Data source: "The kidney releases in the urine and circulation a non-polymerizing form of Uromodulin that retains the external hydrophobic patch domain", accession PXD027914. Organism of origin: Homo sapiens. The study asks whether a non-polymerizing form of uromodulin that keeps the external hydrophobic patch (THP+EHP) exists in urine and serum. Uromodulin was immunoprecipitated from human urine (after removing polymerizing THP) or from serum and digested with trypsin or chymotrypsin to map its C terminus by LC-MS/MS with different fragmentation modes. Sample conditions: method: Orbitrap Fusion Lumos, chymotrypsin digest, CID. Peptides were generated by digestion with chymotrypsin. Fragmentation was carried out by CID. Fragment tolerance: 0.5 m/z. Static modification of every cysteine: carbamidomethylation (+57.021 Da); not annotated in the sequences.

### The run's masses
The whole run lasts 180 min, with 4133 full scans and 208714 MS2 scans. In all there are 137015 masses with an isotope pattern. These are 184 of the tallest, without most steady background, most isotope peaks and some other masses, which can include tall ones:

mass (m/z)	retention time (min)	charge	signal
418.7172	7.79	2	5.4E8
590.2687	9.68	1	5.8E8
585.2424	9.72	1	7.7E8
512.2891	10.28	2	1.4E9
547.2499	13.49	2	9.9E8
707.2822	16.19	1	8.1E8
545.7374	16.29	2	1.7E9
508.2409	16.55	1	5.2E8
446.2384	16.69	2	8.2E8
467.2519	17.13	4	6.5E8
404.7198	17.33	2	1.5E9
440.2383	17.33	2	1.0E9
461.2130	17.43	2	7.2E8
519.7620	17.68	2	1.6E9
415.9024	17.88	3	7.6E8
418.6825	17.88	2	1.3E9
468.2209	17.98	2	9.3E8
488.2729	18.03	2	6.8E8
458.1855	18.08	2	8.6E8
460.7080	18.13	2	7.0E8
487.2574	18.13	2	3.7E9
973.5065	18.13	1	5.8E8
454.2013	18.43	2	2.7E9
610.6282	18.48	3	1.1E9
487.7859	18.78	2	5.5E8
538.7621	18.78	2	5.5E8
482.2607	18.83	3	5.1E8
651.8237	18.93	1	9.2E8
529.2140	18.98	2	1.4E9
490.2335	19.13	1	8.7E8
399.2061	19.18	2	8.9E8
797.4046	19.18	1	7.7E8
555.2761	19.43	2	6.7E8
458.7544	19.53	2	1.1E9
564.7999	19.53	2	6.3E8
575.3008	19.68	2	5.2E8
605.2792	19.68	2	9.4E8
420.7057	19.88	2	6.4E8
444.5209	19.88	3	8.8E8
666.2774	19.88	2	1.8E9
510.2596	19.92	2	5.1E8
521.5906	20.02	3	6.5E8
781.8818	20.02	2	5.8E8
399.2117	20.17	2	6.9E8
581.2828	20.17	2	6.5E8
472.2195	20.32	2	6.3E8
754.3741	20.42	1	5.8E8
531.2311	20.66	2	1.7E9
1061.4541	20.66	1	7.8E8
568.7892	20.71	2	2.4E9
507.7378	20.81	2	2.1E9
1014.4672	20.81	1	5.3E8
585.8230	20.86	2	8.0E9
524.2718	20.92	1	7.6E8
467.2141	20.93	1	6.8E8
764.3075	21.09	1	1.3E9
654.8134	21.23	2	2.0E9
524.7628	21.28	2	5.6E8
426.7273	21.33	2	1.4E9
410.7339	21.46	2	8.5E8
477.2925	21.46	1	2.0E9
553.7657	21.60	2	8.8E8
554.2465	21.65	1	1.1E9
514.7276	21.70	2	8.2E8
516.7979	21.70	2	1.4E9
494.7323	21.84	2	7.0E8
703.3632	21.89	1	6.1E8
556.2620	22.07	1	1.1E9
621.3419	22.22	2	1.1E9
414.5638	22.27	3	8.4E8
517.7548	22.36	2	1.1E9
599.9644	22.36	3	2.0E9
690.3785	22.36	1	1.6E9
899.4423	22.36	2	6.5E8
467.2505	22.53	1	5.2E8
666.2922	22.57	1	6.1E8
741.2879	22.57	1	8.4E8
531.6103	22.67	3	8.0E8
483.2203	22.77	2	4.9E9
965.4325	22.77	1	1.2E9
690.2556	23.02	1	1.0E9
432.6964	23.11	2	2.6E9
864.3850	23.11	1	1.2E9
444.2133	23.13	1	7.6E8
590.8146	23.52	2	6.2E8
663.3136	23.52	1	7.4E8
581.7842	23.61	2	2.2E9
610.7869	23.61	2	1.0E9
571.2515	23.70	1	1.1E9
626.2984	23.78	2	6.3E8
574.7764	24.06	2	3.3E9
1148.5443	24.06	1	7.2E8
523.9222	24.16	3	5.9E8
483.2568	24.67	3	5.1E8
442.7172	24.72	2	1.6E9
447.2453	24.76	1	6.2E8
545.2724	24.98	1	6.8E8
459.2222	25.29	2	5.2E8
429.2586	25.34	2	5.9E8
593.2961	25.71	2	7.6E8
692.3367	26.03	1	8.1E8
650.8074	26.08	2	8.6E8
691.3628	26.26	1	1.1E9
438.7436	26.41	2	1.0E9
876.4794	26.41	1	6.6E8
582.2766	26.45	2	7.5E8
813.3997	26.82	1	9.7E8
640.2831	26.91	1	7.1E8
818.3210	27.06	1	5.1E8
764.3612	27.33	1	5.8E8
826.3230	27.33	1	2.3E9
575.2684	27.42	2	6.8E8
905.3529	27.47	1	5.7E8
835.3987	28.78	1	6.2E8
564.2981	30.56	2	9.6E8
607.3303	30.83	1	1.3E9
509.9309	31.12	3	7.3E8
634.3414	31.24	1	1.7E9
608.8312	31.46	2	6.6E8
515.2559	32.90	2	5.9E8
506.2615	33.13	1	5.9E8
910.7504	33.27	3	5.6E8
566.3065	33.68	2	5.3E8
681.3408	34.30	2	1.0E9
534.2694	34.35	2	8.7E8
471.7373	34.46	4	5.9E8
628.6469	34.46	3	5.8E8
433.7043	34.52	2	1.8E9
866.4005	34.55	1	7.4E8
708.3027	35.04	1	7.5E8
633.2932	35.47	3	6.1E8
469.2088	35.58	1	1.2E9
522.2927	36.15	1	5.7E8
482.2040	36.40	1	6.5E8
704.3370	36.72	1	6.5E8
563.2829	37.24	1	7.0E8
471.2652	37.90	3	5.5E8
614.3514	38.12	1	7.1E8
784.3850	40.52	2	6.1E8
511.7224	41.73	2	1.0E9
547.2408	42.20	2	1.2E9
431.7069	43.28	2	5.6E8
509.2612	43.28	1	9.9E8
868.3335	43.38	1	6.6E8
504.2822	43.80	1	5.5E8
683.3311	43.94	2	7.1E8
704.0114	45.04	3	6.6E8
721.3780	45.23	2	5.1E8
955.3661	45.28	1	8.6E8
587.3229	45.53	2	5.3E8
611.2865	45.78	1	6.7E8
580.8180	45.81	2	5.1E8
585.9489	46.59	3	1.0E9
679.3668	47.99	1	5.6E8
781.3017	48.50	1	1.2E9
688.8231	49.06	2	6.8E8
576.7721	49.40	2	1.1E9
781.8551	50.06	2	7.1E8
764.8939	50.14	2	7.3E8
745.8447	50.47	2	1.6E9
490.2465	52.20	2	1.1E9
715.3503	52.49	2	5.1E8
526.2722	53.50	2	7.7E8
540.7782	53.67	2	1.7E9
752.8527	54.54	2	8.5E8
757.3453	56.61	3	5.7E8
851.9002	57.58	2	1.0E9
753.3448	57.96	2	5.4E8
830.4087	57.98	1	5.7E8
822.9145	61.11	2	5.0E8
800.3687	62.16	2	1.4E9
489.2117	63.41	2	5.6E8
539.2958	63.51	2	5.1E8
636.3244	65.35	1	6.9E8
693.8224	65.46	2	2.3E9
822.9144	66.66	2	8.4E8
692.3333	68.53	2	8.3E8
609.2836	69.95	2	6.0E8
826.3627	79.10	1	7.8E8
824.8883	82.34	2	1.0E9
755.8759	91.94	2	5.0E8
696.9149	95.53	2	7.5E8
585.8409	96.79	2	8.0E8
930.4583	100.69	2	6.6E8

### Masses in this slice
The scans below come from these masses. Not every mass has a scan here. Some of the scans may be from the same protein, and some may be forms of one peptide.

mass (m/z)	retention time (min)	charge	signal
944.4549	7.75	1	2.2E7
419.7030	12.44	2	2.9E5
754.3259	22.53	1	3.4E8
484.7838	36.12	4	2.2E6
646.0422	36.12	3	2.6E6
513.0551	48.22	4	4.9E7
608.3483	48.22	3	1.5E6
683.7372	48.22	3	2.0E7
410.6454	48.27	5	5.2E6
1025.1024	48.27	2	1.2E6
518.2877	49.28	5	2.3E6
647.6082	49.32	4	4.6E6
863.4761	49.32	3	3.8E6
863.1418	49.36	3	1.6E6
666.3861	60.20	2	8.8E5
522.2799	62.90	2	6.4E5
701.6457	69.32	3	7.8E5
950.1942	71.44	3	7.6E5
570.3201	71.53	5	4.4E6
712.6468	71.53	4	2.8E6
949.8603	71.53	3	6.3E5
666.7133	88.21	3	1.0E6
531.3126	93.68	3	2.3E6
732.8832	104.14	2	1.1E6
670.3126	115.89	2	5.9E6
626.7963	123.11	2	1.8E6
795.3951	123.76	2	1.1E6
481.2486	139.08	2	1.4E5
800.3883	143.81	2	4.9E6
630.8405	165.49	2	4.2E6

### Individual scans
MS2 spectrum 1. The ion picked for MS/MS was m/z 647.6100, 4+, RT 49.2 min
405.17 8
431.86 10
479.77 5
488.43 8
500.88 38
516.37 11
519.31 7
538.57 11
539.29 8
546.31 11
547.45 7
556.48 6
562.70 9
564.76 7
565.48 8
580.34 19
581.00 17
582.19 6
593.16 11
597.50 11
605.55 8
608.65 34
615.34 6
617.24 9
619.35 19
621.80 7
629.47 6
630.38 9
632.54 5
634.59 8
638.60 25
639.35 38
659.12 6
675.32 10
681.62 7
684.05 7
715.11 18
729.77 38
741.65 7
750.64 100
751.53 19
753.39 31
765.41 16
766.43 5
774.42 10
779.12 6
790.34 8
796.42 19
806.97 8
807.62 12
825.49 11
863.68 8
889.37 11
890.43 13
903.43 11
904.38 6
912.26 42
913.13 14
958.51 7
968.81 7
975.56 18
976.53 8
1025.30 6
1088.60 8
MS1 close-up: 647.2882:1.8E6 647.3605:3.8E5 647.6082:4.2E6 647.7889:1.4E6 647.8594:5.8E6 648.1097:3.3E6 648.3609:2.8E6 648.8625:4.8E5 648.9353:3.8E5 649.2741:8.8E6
Peak identities: 750.64 [y12++], 912.26 [y15++], 500.88 [y12+++], 729.77 [y18+++], 608.65 [y15+++], 753.39 [y19+++], 796.42 [y20+++], 580.34 [y9++], 975.56 [b9+], 715.11 [b13++], 765.41 [b7+], 825.49 [y21+++], 903.43 [y7+], 538.57 [y13+++], 546.31 [y4+], 516.37 [y8++], 675.32 [y5+], 774.42 [y6+], 431.86 [b8++], 562.70 [b15+++], 1088.60 [b10+], 605.55 [b16+++], 806.97 [y13++], 863.68 [y14++], 539.29 [b5+], 488.43 [b9++], 976.53 [b9+ isotope], 968.81 [y16++], 958.51 [b9-NH3+], 904.38 [y7+ isotope], 1025.30 [y17++], 779.12 [b14++], 766.43 [b7+ isotope]
Proposed peptides:
#1 NSEAHLLPILPKDKKEVEIREE (99%)

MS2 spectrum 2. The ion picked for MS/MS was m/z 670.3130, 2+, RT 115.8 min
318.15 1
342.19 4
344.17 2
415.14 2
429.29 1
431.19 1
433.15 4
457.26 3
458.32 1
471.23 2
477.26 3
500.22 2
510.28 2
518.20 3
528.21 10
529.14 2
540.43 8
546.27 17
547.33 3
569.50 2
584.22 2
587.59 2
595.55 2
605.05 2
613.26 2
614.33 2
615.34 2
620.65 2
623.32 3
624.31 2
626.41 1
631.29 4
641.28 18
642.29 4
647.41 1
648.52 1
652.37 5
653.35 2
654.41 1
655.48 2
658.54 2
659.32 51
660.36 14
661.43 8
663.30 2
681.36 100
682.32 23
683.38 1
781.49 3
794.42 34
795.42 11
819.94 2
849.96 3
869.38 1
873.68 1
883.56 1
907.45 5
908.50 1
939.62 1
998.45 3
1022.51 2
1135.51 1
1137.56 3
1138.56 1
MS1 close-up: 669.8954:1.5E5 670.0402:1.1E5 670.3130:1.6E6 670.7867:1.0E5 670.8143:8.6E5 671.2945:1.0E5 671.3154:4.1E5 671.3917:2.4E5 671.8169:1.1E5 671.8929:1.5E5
Peak identities: 681.36 [y5+], 659.32 [b6+], 794.42 [y6+], 682.32 [y5+ isotope], 641.28 [b6-H2O+], 546.27 [b5+], 660.36 [b6+ isotope], 795.42 [y6+ isotope], 528.21 [b5-H2O+], 907.45 [y7+], 342.19 [y2+], 631.29 [a6+], 433.15 [b4+], 998.45 [b9+], 518.20 [a5+], 547.33 [b5+ isotope], 1137.56 [y9+], 415.14 [b4-H2O+], 1022.51 [y8+], 471.23 [y3+], 584.22 [y4+], 529.14 [b5-H2O+ isotope], 908.50 [y7+ isotope], 1138.56 [y9+ isotope]
Proposed peptides:
#1 SDDDLLPLEHW (99%)

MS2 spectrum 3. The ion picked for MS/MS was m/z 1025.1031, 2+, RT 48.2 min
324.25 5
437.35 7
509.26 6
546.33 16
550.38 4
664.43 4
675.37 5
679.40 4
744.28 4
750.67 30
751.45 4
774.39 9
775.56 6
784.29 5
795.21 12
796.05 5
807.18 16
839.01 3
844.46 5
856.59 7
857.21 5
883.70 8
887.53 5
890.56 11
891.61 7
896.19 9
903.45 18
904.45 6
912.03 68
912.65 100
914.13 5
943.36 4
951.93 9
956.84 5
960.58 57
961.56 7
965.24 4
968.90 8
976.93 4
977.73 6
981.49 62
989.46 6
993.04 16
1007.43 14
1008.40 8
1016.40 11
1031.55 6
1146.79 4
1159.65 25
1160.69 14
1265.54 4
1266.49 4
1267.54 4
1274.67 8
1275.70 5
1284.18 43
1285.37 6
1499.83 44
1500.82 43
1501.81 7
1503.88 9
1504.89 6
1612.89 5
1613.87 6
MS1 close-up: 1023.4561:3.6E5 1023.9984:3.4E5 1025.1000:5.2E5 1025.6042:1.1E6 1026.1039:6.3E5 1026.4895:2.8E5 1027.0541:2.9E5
Compared with scan 1, this peptide measures about 538.22 Da lighter. Recurring here: that scan's y4+, y5+, y6+, y7+, y12++, y13++ and y15++. Moved by the same mass: scan 1's b9+ to 437.35 (b4+ here), b10+ to 550.38 (b5+ here).
Peak identities: 912.03 [y15++], 1499.83 [y12+], 1500.82 [y12+ isotope], 750.67 [y12++], 1159.65 [y9+], 903.45 [y7+], 546.33 [y4+], 807.18 [y13++], 1160.69 [y9+ isotope], 890.56 [b8+], 1016.40 [precursor-H2O++], 1503.88 [b13+], 774.39 [y6+], 1274.67 [y10+], 891.61 [b8+ isotope], 437.35 [b4+], 904.45 [y7+ isotope], 775.56 [b7+], 1504.89 [b13+ isotope], 1031.55 [y8+], 1613.87 [y13+ isotope], 1612.89 [y13+], 675.37 [y5+], 324.25 [b3+], 550.38 [b5+], 1146.79 [b10+]
Proposed peptides:
#1 LLPILPKDKKEVEIREE (99%)

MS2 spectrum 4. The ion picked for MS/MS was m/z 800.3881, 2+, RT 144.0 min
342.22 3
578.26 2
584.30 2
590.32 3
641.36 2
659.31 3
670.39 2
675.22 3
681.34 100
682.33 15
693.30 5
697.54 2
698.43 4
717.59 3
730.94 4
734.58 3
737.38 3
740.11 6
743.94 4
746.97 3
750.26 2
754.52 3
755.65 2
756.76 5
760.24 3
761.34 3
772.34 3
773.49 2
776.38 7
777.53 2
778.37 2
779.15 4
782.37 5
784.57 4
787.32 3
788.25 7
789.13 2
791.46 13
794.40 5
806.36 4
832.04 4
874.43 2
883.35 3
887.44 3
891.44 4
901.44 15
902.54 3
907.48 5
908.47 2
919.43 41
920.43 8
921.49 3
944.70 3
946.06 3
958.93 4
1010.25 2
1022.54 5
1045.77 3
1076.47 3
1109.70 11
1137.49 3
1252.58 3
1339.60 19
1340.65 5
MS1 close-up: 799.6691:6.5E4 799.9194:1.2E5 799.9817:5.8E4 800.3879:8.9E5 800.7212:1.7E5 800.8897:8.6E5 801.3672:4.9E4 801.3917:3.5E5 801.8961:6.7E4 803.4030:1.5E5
Compared with scan 2, the neutral mass is about 260.15 Da heavier. The peaks in common include scan 2's y2+, y4+, y5+, y6+, y7+, y8+ and y9+. Moved by the same mass: that scan's b4+ to 693.30 (b6+ here), b5+ to 806.36 (b7+ here), b6+ to 919.43 (b8+ here).
Peak identities: 681.34 [y5+], 919.43 [b8+], 1339.60 [y11+], 901.44 [b8-H2O+], 682.33 [y5+ isotope], 791.46 [precursor-H2O++], 920.43 [b8+ isotope], 788.25 [b7-H2O+], 776.38 [y6-H2O+], 1340.65 [y11+ isotope], 1022.54 [y8+], 907.48 [y7+], 693.30 [b6+], 794.40 [y6+], 806.36 [b7+], 891.44 [a8+], 1252.58 [y10+], 902.54 [b8-H2O+ isotope], 1137.49 [y9+], 342.22 [y2+], 675.22 [b6-H2O+], 578.26 [b5+], 778.37 [a7+], 777.53 [y6-H2O+ isotope], 789.13 [b7-H2O+ isotope], 908.47 [y7+ isotope], 584.30 [y4+]
Proposed peptides:
#1 IFSDDDLLPLEHW (99%)

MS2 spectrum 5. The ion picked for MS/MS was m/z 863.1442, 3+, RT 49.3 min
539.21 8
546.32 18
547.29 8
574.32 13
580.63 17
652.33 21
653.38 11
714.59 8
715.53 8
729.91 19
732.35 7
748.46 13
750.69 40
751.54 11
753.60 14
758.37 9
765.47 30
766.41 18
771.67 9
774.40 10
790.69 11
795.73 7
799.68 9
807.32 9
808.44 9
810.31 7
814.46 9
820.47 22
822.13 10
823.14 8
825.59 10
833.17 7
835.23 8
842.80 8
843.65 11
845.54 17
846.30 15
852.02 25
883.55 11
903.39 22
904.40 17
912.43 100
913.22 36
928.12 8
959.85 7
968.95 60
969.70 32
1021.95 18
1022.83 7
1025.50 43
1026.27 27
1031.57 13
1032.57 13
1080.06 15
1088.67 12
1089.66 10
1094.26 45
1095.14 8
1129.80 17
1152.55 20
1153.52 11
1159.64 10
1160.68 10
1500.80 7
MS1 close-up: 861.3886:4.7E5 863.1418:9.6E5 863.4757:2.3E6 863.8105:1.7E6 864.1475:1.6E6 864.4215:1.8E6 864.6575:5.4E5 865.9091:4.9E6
The same neutral mass as scan 1, in a different charge state and at about the same time. Shared peaks include scan 1's y6+, y7+, y9++, y12++, y13++, y15++, y16++ and y17++.
Peak identities: 912.43 [y15++], 968.95 [y16++], 1025.50 [y17++], 750.69 [y12++], 765.47 [b7+], 903.39 [y7+], 652.33 [b6+], 766.41 [b7+ isotope], 546.32 [y4+], 1021.95 [b18++], 580.63 [y9++], 1031.57 [y8+], 748.46 [b7-NH3+], 1088.67 [b10+], 653.38 [b6+ isotope], 774.40 [y6+], 1159.64 [y9+], 1089.66 [b10+ isotope], 807.32 [y13++], 814.46 [b21+++], 539.21 [b5+], 547.29 [y4+ isotope]
Proposed peptides:
#1 NSEAHLLPILPKDKKEVEIREE (90%)

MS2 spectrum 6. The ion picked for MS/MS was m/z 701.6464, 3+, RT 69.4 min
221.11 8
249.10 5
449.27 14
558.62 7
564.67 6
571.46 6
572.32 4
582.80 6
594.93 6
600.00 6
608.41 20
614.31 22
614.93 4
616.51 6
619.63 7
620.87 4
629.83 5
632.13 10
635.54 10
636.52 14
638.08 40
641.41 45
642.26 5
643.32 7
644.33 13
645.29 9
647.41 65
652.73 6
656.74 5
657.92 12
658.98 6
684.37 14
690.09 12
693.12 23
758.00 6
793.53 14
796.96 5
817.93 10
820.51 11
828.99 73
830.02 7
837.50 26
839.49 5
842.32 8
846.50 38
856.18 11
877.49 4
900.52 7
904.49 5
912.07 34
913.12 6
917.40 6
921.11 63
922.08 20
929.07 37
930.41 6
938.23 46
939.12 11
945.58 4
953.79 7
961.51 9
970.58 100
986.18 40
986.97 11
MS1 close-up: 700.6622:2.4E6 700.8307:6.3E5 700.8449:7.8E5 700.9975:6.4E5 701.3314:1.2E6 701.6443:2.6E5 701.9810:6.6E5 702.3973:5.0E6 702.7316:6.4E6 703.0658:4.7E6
Peak identities: 986.18 [b19++], 657.92 [b19+++], 856.18 [b17++], 820.51 [b16++]
Proposed peptides:
#1 GAHRGGSGELLENTMEAMEN (45%)

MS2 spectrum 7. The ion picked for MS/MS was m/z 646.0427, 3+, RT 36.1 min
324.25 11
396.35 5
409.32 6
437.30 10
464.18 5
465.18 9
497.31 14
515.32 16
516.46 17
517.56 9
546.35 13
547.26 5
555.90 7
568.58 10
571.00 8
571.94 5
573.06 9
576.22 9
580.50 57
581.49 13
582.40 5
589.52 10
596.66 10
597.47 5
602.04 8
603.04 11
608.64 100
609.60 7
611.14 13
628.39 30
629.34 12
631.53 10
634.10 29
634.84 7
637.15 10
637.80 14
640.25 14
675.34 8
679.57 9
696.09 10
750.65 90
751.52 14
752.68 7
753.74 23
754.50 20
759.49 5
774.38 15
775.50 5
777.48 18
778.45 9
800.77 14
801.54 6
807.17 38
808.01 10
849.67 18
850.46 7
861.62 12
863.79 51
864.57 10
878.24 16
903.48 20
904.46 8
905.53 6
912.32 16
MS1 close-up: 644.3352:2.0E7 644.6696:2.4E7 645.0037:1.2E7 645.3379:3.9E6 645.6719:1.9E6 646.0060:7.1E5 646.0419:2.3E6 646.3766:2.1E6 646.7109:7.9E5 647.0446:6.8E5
Compared with scan 3, this peptide measures about 113.09 Da lighter. Shared peaks include that scan's y4+, y5+, y6+, y7+, y12++, y13++ and y15++. Moved by the same mass: that scan's b4+ to 324.25 (b3+ here), b5+ to 437.30 (b4+ here), b8+ to 777.48 (b7+ here).
Peak identities: 608.64 [y15+++], 750.65 [y12++], 580.50 [y9++], 863.79 [y14++], 807.17 [y13++], 903.48 [y7+], 777.48 [b7+], 516.46 [y8++ or b5-H2O+], 912.32 [y15++], 774.38 [y6+], 637.80 [y10++], 640.25 [precursor-H2O+++], 546.35 [y4+], 324.25 [b3+], 437.30 [b4+], 631.53 [b11++], 696.09 [b12++], 778.45 [b7+ isotope], 675.34 [y5+], 904.46 [y7+ isotope], 409.32 [a4+], 547.26 [y4+ isotope], 775.50 [y6+ isotope], 759.49 [b7-H2O+]
Proposed peptides:
#1 LPILPKDKKEVEIREE (99%)

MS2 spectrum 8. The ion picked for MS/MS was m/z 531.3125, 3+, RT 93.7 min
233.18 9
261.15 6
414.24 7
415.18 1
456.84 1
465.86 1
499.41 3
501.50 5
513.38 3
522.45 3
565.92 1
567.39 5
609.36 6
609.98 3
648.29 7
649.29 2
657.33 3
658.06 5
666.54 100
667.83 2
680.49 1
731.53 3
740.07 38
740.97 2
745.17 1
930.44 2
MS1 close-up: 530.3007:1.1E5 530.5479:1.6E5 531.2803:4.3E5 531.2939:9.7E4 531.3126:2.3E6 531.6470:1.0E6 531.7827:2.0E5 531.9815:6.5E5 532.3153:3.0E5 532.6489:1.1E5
Peak identities: 666.54 [y12++], 740.07 [y13++], 233.18 [a2+], 261.15 [b2+], 501.50 [y9++], 567.39 [y5+], 513.38 [b9++], 657.33 [y12-H2O++], 680.49 [y6+]
Proposed peptides:
#1 IFNSEAHLLPILPK (99%)

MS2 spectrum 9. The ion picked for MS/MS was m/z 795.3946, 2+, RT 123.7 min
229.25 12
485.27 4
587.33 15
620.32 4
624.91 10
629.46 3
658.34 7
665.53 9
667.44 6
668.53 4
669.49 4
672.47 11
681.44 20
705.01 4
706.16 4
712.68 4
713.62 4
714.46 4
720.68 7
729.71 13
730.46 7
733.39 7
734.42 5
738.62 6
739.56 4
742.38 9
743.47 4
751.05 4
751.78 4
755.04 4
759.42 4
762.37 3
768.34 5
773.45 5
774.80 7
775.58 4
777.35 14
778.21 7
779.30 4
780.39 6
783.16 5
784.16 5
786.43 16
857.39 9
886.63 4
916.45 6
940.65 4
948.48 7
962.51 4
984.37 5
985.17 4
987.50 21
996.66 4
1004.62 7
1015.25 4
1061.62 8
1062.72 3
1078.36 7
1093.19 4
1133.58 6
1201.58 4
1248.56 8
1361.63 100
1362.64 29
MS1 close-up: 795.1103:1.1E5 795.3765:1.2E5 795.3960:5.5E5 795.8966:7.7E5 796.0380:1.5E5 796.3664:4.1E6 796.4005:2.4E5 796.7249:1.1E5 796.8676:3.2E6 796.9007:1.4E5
Peak identities: 1361.63 [b12+], 1362.64 [b12+ isotope], 987.50 [b9-NH3+], 681.44 [b12++], 786.43 [precursor-H2O++], 229.25 [y2+], 672.47 [b12-H2O++], 624.91 [b11++], 742.38 [b7+], 857.39 [b8+], 1248.56 [b11+], 733.39 [y6+], 1004.62 [b9+], 1133.58 [b10+], 743.47 [b7+ isotope], 485.27 [b4+], 629.46 [b6+]
Proposed peptides:
#1 NRDVGSLDFEDLPL (99%)

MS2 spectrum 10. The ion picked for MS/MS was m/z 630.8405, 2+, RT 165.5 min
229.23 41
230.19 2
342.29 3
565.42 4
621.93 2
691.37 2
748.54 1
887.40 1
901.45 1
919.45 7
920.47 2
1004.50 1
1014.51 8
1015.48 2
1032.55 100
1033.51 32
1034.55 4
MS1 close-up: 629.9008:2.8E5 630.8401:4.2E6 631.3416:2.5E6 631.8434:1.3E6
Peak identities: 1032.55 [b9+], 229.23 [y2+], 1033.51 [b9+ isotope], 1014.51 [b9-H2O+], 919.45 [b8+], 342.29 [y3+], 920.47 [b8+ isotope], 691.37 [b6+], 901.45 [b8-H2O+]
Proposed peptides:
#1 LIFSDDDLLPL (99%)

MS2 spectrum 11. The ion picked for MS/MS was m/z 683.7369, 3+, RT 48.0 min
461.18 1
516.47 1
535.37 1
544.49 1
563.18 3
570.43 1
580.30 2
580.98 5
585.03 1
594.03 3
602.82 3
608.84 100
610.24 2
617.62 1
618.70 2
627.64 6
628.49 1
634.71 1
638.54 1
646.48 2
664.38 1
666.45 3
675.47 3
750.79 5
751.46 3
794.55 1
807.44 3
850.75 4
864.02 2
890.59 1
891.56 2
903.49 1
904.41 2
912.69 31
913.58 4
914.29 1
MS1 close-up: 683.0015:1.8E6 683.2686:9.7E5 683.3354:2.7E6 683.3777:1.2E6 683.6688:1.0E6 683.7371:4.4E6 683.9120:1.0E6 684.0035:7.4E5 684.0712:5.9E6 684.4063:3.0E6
Relative to scan 7, the neutral mass is about 113.08 Da heavier. The peaks in common include that scan's y5+, y9++, y12++ and y15+++.
Peak identities: 608.84 [y15+++], 750.79 [y12++], 675.47 [y5+], 580.30 [y9++]
Proposed peptides:
#1 LLPILPKDKKEVEIREE (90%)

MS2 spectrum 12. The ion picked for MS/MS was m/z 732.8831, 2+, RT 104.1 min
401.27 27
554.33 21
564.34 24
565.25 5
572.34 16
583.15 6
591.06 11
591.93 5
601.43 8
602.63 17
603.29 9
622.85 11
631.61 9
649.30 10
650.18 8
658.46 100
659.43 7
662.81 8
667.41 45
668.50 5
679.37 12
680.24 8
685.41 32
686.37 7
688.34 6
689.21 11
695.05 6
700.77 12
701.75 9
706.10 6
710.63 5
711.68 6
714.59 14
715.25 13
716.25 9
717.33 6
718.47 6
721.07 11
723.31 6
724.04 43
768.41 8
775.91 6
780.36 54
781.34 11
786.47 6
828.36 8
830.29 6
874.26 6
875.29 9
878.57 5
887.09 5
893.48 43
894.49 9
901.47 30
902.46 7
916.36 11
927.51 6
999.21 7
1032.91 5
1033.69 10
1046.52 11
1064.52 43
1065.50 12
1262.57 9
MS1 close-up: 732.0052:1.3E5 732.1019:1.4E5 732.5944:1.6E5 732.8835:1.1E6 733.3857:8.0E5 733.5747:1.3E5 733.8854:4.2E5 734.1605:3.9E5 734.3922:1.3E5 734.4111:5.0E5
Peak identities: 780.36 [y7+], 667.41 [b8-H2O+], 724.04 [precursor-H2O++], 1064.52 [b11+], 893.48 [y8+], 685.41 [b8+], 901.47 [b10+], 401.27 [y4+], 564.34 [y5+], 554.33 [b7-H2O+], 572.34 [b7+], 679.37 [y6+], 1065.50 [b11+ isotope], 1046.52 [b11-H2O+], 781.34 [y7+ isotope], 894.49 [y8+ isotope], 1262.57 [b13+], 768.41 [b9-H2O+], 902.46 [b10+ isotope], 686.37 [b8+ isotope], 786.47 [b9+], 565.25 [y5+ isotope], 668.50 [b8-H2O+ isotope]
Proposed peptides:
#1 SVGATGVITDYPTAL (90%)

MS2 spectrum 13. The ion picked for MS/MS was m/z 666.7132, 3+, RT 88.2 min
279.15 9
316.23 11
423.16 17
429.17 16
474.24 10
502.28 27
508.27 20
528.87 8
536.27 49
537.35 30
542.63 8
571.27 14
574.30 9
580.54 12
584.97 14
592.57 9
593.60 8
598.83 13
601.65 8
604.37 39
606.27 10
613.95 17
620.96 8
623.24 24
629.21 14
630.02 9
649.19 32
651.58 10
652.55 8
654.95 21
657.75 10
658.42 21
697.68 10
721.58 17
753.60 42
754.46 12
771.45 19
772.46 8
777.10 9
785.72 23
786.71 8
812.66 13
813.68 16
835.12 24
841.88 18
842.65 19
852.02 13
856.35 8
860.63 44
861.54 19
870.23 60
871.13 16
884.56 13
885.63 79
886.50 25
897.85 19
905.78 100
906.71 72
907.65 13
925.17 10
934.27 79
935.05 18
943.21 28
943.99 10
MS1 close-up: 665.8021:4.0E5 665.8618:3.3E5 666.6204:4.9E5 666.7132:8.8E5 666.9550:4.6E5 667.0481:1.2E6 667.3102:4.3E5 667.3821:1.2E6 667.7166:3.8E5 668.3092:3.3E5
Peak identities: 905.78 [b16++], 934.27 [b17++], 870.23 [b15++], 604.37 [b16+++], 502.28 [y5+], 785.72 [y14++], 658.42 [y6+], 771.45 [y7+], 721.58 [y13++], 429.17 [b4+], 813.68 [b14++], 884.56 [y8+], 316.23 [b3+], 279.15 [b5++], 772.46 [y7+ isotope], 856.35 [b8+]
Proposed peptides:
#1 SVEIKGKNEELIREIAGL (99%)

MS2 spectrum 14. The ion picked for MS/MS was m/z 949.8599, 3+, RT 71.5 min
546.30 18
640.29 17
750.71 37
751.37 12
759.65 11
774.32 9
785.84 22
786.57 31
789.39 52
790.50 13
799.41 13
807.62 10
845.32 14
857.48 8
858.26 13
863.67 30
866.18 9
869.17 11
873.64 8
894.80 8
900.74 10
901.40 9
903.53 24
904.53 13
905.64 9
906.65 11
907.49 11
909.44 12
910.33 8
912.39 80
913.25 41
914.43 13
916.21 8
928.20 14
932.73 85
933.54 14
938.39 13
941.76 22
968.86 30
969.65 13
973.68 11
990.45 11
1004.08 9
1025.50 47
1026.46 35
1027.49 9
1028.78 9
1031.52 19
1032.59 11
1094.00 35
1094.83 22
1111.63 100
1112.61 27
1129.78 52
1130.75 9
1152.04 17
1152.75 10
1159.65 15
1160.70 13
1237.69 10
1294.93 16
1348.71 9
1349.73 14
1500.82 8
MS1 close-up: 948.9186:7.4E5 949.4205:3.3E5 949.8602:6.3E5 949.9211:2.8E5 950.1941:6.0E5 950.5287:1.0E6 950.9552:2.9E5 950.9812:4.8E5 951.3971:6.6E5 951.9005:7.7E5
Relative to scan 1, the neutral mass is about 260.15 Da heavier. Shared peaks include scan 1's y4+, y6+, y7+, y12++, y14++ and y16++. Moved by the same mass, divided by the ion's charge: scan 1's b5+ to 799.41 (b7+ here), b7+ to 1025.50 (b9+ here), b10+ to 1348.71 (b12+ here), b13++ to 845.32 (b15++ here).
Peak identities: 1025.50 [b9+], 750.71 [y12++], 1094.00 [y18++], 1026.46 [b9+ isotope], 968.86 [y16++], 863.67 [y14++], 903.53 [y7+], 1031.52 [y8+], 546.30 [y4+], 1159.65 [y9+], 845.32 [b15++], 904.53 [y7+ isotope], 799.41 [b7+], 1160.70 [y9+ isotope], 1032.59 [y8+ isotope], 774.32 [y6+], 1348.71 [b12+], 1028.78 [b18-H2O++]
Proposed peptides:
#1 IFNSEAHLLPILPKDKKEVEIREE (90%)

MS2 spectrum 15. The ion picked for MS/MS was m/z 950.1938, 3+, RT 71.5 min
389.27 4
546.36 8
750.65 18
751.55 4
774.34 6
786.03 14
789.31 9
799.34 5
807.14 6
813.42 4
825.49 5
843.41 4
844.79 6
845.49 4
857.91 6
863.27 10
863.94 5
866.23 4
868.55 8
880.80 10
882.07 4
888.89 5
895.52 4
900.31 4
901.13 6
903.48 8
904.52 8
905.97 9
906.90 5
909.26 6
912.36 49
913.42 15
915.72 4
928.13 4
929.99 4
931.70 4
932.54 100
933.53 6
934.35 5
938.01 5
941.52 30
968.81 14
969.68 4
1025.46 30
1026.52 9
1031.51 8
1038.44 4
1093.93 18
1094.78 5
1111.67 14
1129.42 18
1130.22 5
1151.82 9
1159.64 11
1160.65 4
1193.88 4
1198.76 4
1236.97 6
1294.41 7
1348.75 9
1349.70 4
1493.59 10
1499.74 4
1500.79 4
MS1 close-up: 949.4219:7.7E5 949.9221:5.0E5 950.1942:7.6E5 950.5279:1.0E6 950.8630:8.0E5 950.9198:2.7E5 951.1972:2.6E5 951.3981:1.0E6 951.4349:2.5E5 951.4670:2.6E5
Peak identities: 1025.46 [b9+ or y17++], 1093.93 [y18++], 750.65 [y12++], 1129.42 [y19++], 968.81 [y16++], 1159.64 [y9+], 863.27 [y22+++ or y14++], 1151.82 [b20++], 1348.75 [b12+], 903.48 [y7+], 1031.51 [y8+], 546.36 [y4+], 1294.41 [y22++], 774.34 [y6+], 909.26 [b16++], 807.14 [y13++], 799.34 [b7+], 1499.74 [y12+], 1160.65 [y9+ isotope], 1500.79 [y12+ isotope], 1349.70 [b12+ isotope], 1193.88 [y20++]
Proposed peptides:
#1 IFNSEAHLLPILPKDKKEVEIREE selected as M+1 (95%)

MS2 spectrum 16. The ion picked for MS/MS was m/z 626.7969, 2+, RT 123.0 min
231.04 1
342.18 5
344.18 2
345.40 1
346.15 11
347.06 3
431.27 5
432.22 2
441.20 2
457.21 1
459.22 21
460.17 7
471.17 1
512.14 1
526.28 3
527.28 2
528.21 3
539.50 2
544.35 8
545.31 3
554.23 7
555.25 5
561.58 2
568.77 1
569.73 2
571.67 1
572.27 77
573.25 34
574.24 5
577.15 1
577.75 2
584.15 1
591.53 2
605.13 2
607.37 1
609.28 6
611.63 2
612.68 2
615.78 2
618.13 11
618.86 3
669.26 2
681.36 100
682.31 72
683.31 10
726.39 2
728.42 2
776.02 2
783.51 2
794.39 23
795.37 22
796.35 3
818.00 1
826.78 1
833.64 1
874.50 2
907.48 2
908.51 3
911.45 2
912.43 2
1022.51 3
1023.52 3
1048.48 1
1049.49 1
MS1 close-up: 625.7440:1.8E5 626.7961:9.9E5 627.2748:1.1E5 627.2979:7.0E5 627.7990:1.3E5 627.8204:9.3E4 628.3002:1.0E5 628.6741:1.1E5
Compared with scan 2, this peptide measures about 87.03 Da lighter. Shared peaks include scan 2's y2+, y3+, y5+, y6+, y7+ and y8+. Shifted by that mass: scan 2's b4+ to 346.15 (b3+ here), b5+ to 459.22 (b4+ here), b6+ to 572.27 (b5+ here), b9+ to 911.45 (b8+ here).
Peak identities: 681.36 [y5+], 572.27 [b5+], 573.25 [b5+ isotope], 794.39 [y6+], 459.22 [b4+], 346.15 [b3+], 618.13 [precursor-H2O++], 544.35 [a5+], 554.23 [b5-H2O+], 460.17 [b4+ isotope], 431.27 [a4+], 342.18 [y2+], 1022.51 [y8+], 907.48 [y7+], 911.45 [b8+], 441.20 [b4-H2O+], 1048.48 [b9+], 471.17 [y3+]
Proposed peptides:
#1 DDDLLPLEHW (99%)

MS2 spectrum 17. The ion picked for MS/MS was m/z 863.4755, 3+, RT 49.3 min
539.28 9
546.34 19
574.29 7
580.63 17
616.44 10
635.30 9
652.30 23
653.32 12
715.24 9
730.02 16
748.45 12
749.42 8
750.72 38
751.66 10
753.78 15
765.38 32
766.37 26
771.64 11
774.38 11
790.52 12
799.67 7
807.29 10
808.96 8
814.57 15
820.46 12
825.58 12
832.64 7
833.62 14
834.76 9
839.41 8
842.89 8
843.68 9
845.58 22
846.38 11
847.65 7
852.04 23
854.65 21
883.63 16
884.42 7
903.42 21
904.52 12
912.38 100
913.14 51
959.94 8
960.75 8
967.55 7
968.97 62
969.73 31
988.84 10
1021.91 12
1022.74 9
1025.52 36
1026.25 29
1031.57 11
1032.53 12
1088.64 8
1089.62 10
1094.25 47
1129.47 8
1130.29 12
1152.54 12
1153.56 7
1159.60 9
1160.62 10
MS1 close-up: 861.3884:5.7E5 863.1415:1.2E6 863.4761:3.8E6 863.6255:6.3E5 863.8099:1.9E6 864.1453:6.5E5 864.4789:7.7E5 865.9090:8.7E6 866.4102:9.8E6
Peak identities: 912.38 [y15++], 968.97 [y16++], 750.72 [y12++], 1025.52 [y17++], 765.38 [b7+], 652.30 [b6+], 903.42 [y7+], 546.34 [y4+], 653.32 [b6+ isotope], 904.52 [y7+ isotope], 774.38 [y6+], 1031.57 [y8+], 807.29 [y13++], 539.28 [b5+], 635.30 [b6-NH3+], 1159.60 [y9+], 1129.47 [y19++], 1088.64 [b10+], 842.89 [b15++]
Proposed peptides:
#1 NSEAHLLPILPKDKKEVEIREE selected as M+1 (98%)

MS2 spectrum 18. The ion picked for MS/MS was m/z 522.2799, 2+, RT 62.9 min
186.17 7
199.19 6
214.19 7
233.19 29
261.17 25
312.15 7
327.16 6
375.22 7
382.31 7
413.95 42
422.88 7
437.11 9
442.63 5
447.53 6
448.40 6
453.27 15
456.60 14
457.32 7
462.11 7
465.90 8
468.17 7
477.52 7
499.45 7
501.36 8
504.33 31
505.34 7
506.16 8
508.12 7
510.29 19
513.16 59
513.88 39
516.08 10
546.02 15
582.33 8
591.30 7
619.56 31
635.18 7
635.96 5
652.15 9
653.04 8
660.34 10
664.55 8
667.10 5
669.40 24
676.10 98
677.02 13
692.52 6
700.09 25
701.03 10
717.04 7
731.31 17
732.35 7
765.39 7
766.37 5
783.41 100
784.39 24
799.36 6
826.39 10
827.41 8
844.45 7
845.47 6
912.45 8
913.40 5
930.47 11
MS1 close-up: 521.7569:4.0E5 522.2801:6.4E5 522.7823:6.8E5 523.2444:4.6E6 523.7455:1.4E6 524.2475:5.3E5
Peak identities: 783.41 [y7+], 513.16 [precursor-H2O++], 233.19 [a2+], 261.17 [b2+], 784.39 [y7+ isotope], 669.40 [y6+], 453.27 [y4+], 930.47 [y8+], 582.33 [y5+], 465.90 [y8++], 462.11 [b4+], 375.22 [b3+], 591.30 [b5+], 765.39 [y7-H2O+], 382.31 [y3+], 799.36 [b7+]
Proposed peptides:
#1 IFNSEAHLL (99%)

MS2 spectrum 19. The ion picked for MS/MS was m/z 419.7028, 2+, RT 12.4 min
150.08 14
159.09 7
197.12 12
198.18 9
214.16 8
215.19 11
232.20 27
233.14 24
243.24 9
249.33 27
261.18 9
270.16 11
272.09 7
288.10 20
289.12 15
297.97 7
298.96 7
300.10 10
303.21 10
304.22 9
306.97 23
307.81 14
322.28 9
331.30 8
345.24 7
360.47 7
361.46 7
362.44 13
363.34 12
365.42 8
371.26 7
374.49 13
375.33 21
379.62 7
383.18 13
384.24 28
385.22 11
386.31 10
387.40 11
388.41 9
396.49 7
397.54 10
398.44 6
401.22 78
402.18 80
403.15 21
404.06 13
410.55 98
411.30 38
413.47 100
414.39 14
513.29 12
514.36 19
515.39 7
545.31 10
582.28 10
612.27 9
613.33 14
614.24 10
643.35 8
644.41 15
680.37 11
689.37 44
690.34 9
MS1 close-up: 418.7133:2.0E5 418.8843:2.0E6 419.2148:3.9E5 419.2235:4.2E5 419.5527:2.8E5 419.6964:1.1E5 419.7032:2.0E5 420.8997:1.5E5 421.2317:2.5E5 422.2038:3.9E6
Peak identities: 410.55 [precursor-H2O++], 689.37 [b7+], 249.33 [y2+], 288.10 [b3+], 150.08 [y1+], 270.16 [b3-H2O+], 680.37 [y6+], 690.34 [b7+ isotope], 159.09 [b2+]
Proposed peptides:
#1 ASEKSSVM (95%)

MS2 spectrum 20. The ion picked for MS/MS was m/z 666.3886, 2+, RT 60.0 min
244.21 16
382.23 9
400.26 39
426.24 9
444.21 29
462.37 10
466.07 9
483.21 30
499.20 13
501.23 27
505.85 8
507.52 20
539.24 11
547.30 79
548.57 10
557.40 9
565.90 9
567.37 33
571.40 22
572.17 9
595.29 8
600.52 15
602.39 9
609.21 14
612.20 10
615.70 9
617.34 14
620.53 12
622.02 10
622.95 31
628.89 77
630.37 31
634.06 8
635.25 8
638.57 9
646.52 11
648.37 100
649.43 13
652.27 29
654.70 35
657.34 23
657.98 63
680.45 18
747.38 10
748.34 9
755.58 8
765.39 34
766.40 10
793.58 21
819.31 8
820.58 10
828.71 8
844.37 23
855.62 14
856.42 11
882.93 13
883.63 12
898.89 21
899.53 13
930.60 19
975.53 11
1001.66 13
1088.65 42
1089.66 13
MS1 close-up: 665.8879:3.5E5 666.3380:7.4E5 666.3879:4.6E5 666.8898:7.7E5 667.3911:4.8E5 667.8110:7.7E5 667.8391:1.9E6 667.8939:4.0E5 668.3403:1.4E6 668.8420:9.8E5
Against scan 5, this peptide measures about 1255.65 Da lighter. Shared peaks include scan 5's b5+, b6+, b7+ and b10+.
Peak identities: 1088.65 [b10+], 765.39 [b7+], 567.37 [y5+], 652.27 [b6+], 844.37 [b8-H2O+], 657.34 [precursor-H2O++], 793.58 [y7+], 930.60 [y8+], 680.45 [y6+], 244.21 [y2+], 1089.66 [b10+ isotope], 1001.66 [y9+], 975.53 [b9+], 539.24 [b5+], 766.40 [b7+ isotope], 747.38 [b7-H2O+], 565.90 [y10++]
Proposed peptides:
#1 NSEAHLLPILPK (99%)

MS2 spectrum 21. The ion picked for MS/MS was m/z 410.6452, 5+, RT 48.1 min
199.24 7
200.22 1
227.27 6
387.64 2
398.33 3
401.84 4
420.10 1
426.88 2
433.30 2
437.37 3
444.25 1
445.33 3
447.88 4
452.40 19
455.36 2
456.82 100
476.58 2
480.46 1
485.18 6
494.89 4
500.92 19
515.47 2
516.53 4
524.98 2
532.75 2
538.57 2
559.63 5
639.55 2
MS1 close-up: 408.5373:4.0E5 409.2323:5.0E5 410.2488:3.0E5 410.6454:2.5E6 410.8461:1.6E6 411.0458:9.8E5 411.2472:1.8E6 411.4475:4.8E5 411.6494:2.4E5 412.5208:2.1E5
Against scan 1, the neutral mass is about 538.22 Da lighter. The peaks in common include that scan's y8++. Shifted by that mass: that scan's b7+ to 227.27 (b2+ here), b9+ to 437.37 (b4+ here).
Peak identities: 452.40 [y7++], 500.92 [y12+++ or b9-H2O++], 199.24 [a2+], 227.27 [b2+], 516.53 [y8++], 437.37 [b4+]
Proposed peptides:
#1 LLPILPKDKKEVEIREE (98%)

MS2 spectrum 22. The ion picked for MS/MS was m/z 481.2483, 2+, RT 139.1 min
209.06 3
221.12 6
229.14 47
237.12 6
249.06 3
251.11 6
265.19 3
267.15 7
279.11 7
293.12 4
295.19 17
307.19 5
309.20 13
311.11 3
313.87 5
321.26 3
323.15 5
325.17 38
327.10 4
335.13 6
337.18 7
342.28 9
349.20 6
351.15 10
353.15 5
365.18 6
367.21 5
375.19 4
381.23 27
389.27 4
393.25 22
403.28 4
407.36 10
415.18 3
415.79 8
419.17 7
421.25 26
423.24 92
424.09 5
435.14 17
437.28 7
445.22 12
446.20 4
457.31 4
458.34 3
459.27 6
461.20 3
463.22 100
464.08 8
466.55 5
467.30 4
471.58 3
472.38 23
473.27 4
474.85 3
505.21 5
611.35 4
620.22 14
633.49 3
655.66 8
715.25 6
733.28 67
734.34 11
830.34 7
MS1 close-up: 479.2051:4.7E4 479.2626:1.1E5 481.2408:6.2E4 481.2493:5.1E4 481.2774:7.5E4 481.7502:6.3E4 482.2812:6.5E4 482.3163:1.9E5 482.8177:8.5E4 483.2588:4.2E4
Relative to scan 9, the neutral mass is about 628.29 Da lighter. Recurring here: scan 9's y2+. Moved by the same mass: that scan's b10+ to 505.21 (b4+ here), b11+ to 620.22 (b5+ here).
Peak identities: 733.28 [y6+ or b6+], 229.14 [y2+], 325.17 [y3-NH3+], 472.38 [precursor-H2O++], 620.22 [b5+], 342.28 [y3+], 505.21 [b4+], 457.31 [y4+]
Proposed peptides:
#1 LDFEDLPL (85%)
#2 DIEFDIPI (15%)
Different peptides fit this precursor.

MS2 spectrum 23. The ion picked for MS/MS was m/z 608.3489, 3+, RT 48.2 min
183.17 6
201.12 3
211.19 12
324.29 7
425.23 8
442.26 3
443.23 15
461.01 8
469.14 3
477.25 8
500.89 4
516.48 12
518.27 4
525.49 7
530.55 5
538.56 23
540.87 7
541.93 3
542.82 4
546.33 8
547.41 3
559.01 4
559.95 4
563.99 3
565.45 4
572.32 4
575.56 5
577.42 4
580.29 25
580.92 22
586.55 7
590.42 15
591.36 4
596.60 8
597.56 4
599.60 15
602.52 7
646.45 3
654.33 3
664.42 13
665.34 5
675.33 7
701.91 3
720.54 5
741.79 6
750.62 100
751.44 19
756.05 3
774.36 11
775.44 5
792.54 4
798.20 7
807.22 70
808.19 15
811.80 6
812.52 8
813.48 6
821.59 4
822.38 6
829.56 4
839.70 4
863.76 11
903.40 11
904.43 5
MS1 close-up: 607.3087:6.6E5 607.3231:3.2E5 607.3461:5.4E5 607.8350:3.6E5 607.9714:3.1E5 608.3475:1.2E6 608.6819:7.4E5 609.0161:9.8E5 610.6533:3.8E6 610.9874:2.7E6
Against scan 7, the neutral mass is about 113.08 Da lighter. Recurring here: scan 7's y4+, y5+, y6+, y7+, y9++, y12++, y13++ and y14++. Moved by the same mass: that scan's b3+ to 211.19 (b2+ here), b4+ to 324.29 (b3+ here), b7+ to 664.42 (b6+ here).
Peak identities: 750.62 [y12++], 807.22 [y13++], 580.29 [y9++], 538.56 [y13+++], 443.23 [y7-H2O++], 664.42 [b6+], 516.48 [y8++ or b9-H2O++], 211.19 [b2+], 863.76 [y14++], 774.36 [y6+], 903.40 [y7+], 546.33 [y4+], 324.29 [b3+], 525.49 [b9++], 675.33 [y5+], 183.17 [a2+], 665.34 [b6+ isotope], 904.43 [y7+ isotope], 775.44 [y6+ isotope], 792.54 [b7+], 646.45 [b6-H2O+], 547.41 [y4+ isotope], 701.91 [y11++]
Proposed peptides:
#1 PILPKDKKEVEIREE (99%)

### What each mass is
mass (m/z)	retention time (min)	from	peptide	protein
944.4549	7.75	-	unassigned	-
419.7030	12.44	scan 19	ASEKSSVM	GDPD3
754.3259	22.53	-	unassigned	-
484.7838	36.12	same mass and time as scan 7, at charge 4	LPILPKDKKEVEIREE	MAN1A1
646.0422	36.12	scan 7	LPILPKDKKEVEIREE	MAN1A1
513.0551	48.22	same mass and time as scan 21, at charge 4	LLPILPKDKKEVEIREE	MAN1A1
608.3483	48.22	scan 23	PILPKDKKEVEIREE	MAN1A1
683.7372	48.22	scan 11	LLPILPKDKKEVEIREE	MAN1A1
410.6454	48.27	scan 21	LLPILPKDKKEVEIREE	MAN1A1
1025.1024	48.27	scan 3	LLPILPKDKKEVEIREE	MAN1A1
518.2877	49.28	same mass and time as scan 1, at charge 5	NSEAHLLPILPKDKKEVEIREE	MAN1A1
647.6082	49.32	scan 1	NSEAHLLPILPKDKKEVEIREE	MAN1A1
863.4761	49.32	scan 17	NSEAHLLPILPKDKKEVEIREE selected as M+1	MAN1A1
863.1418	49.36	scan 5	NSEAHLLPILPKDKKEVEIREE	MAN1A1
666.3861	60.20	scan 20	NSEAHLLPILPK	MAN1A1
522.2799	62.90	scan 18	IFNSEAHLL	MAN1A1
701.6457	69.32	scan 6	GAHRGGSGELLENTMEAMEN (only a guess)	GDPD3, if the peptide is right
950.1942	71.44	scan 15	IFNSEAHLLPILPKDKKEVEIREE selected as M+1	MAN1A1
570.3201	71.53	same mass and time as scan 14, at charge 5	IFNSEAHLLPILPKDKKEVEIREE	MAN1A1
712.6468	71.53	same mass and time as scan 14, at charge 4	IFNSEAHLLPILPKDKKEVEIREE	MAN1A1
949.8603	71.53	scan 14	IFNSEAHLLPILPKDKKEVEIREE	MAN1A1
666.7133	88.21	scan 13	SVEIKGKNEELIREIAGL	GDPD3
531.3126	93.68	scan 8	IFNSEAHLLPILPK	MAN1A1
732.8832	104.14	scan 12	SVGATGVITDYPTAL	GDPD3
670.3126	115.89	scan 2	SDDDLLPLEHW	MAN1A1
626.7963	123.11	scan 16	DDDLLPLEHW	MAN1A1
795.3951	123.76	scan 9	NRDVGSLDFEDLPL	GDPD3
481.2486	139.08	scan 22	LDFEDLPL	GDPD3
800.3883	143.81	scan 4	IFSDDDLLPLEHW	MAN1A1
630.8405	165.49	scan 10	LIFSDDDLLPL	MAN1A1

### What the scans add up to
- Scans 1, 2, 3, 4, 5, 7, 8, 10, 11, 14, 15, 16, 17, 18, 20, 21 and 23: 12 peptides of Mannosyl-oligosaccharide 1,2-alpha-mannosidase IA (MAN1A1, P33908). These scans cover residues 616-653 of its 653 residues.
- Scans 9, 12, 13, 19 and 22: 5 peptides of Lysophospholipase D GDPD3 (GDPD3, Q7L5L3). These scans cover residues 97-110, 148-165, 178-185 and 290-304 of its 318 residues. Scan 6 may belong here too.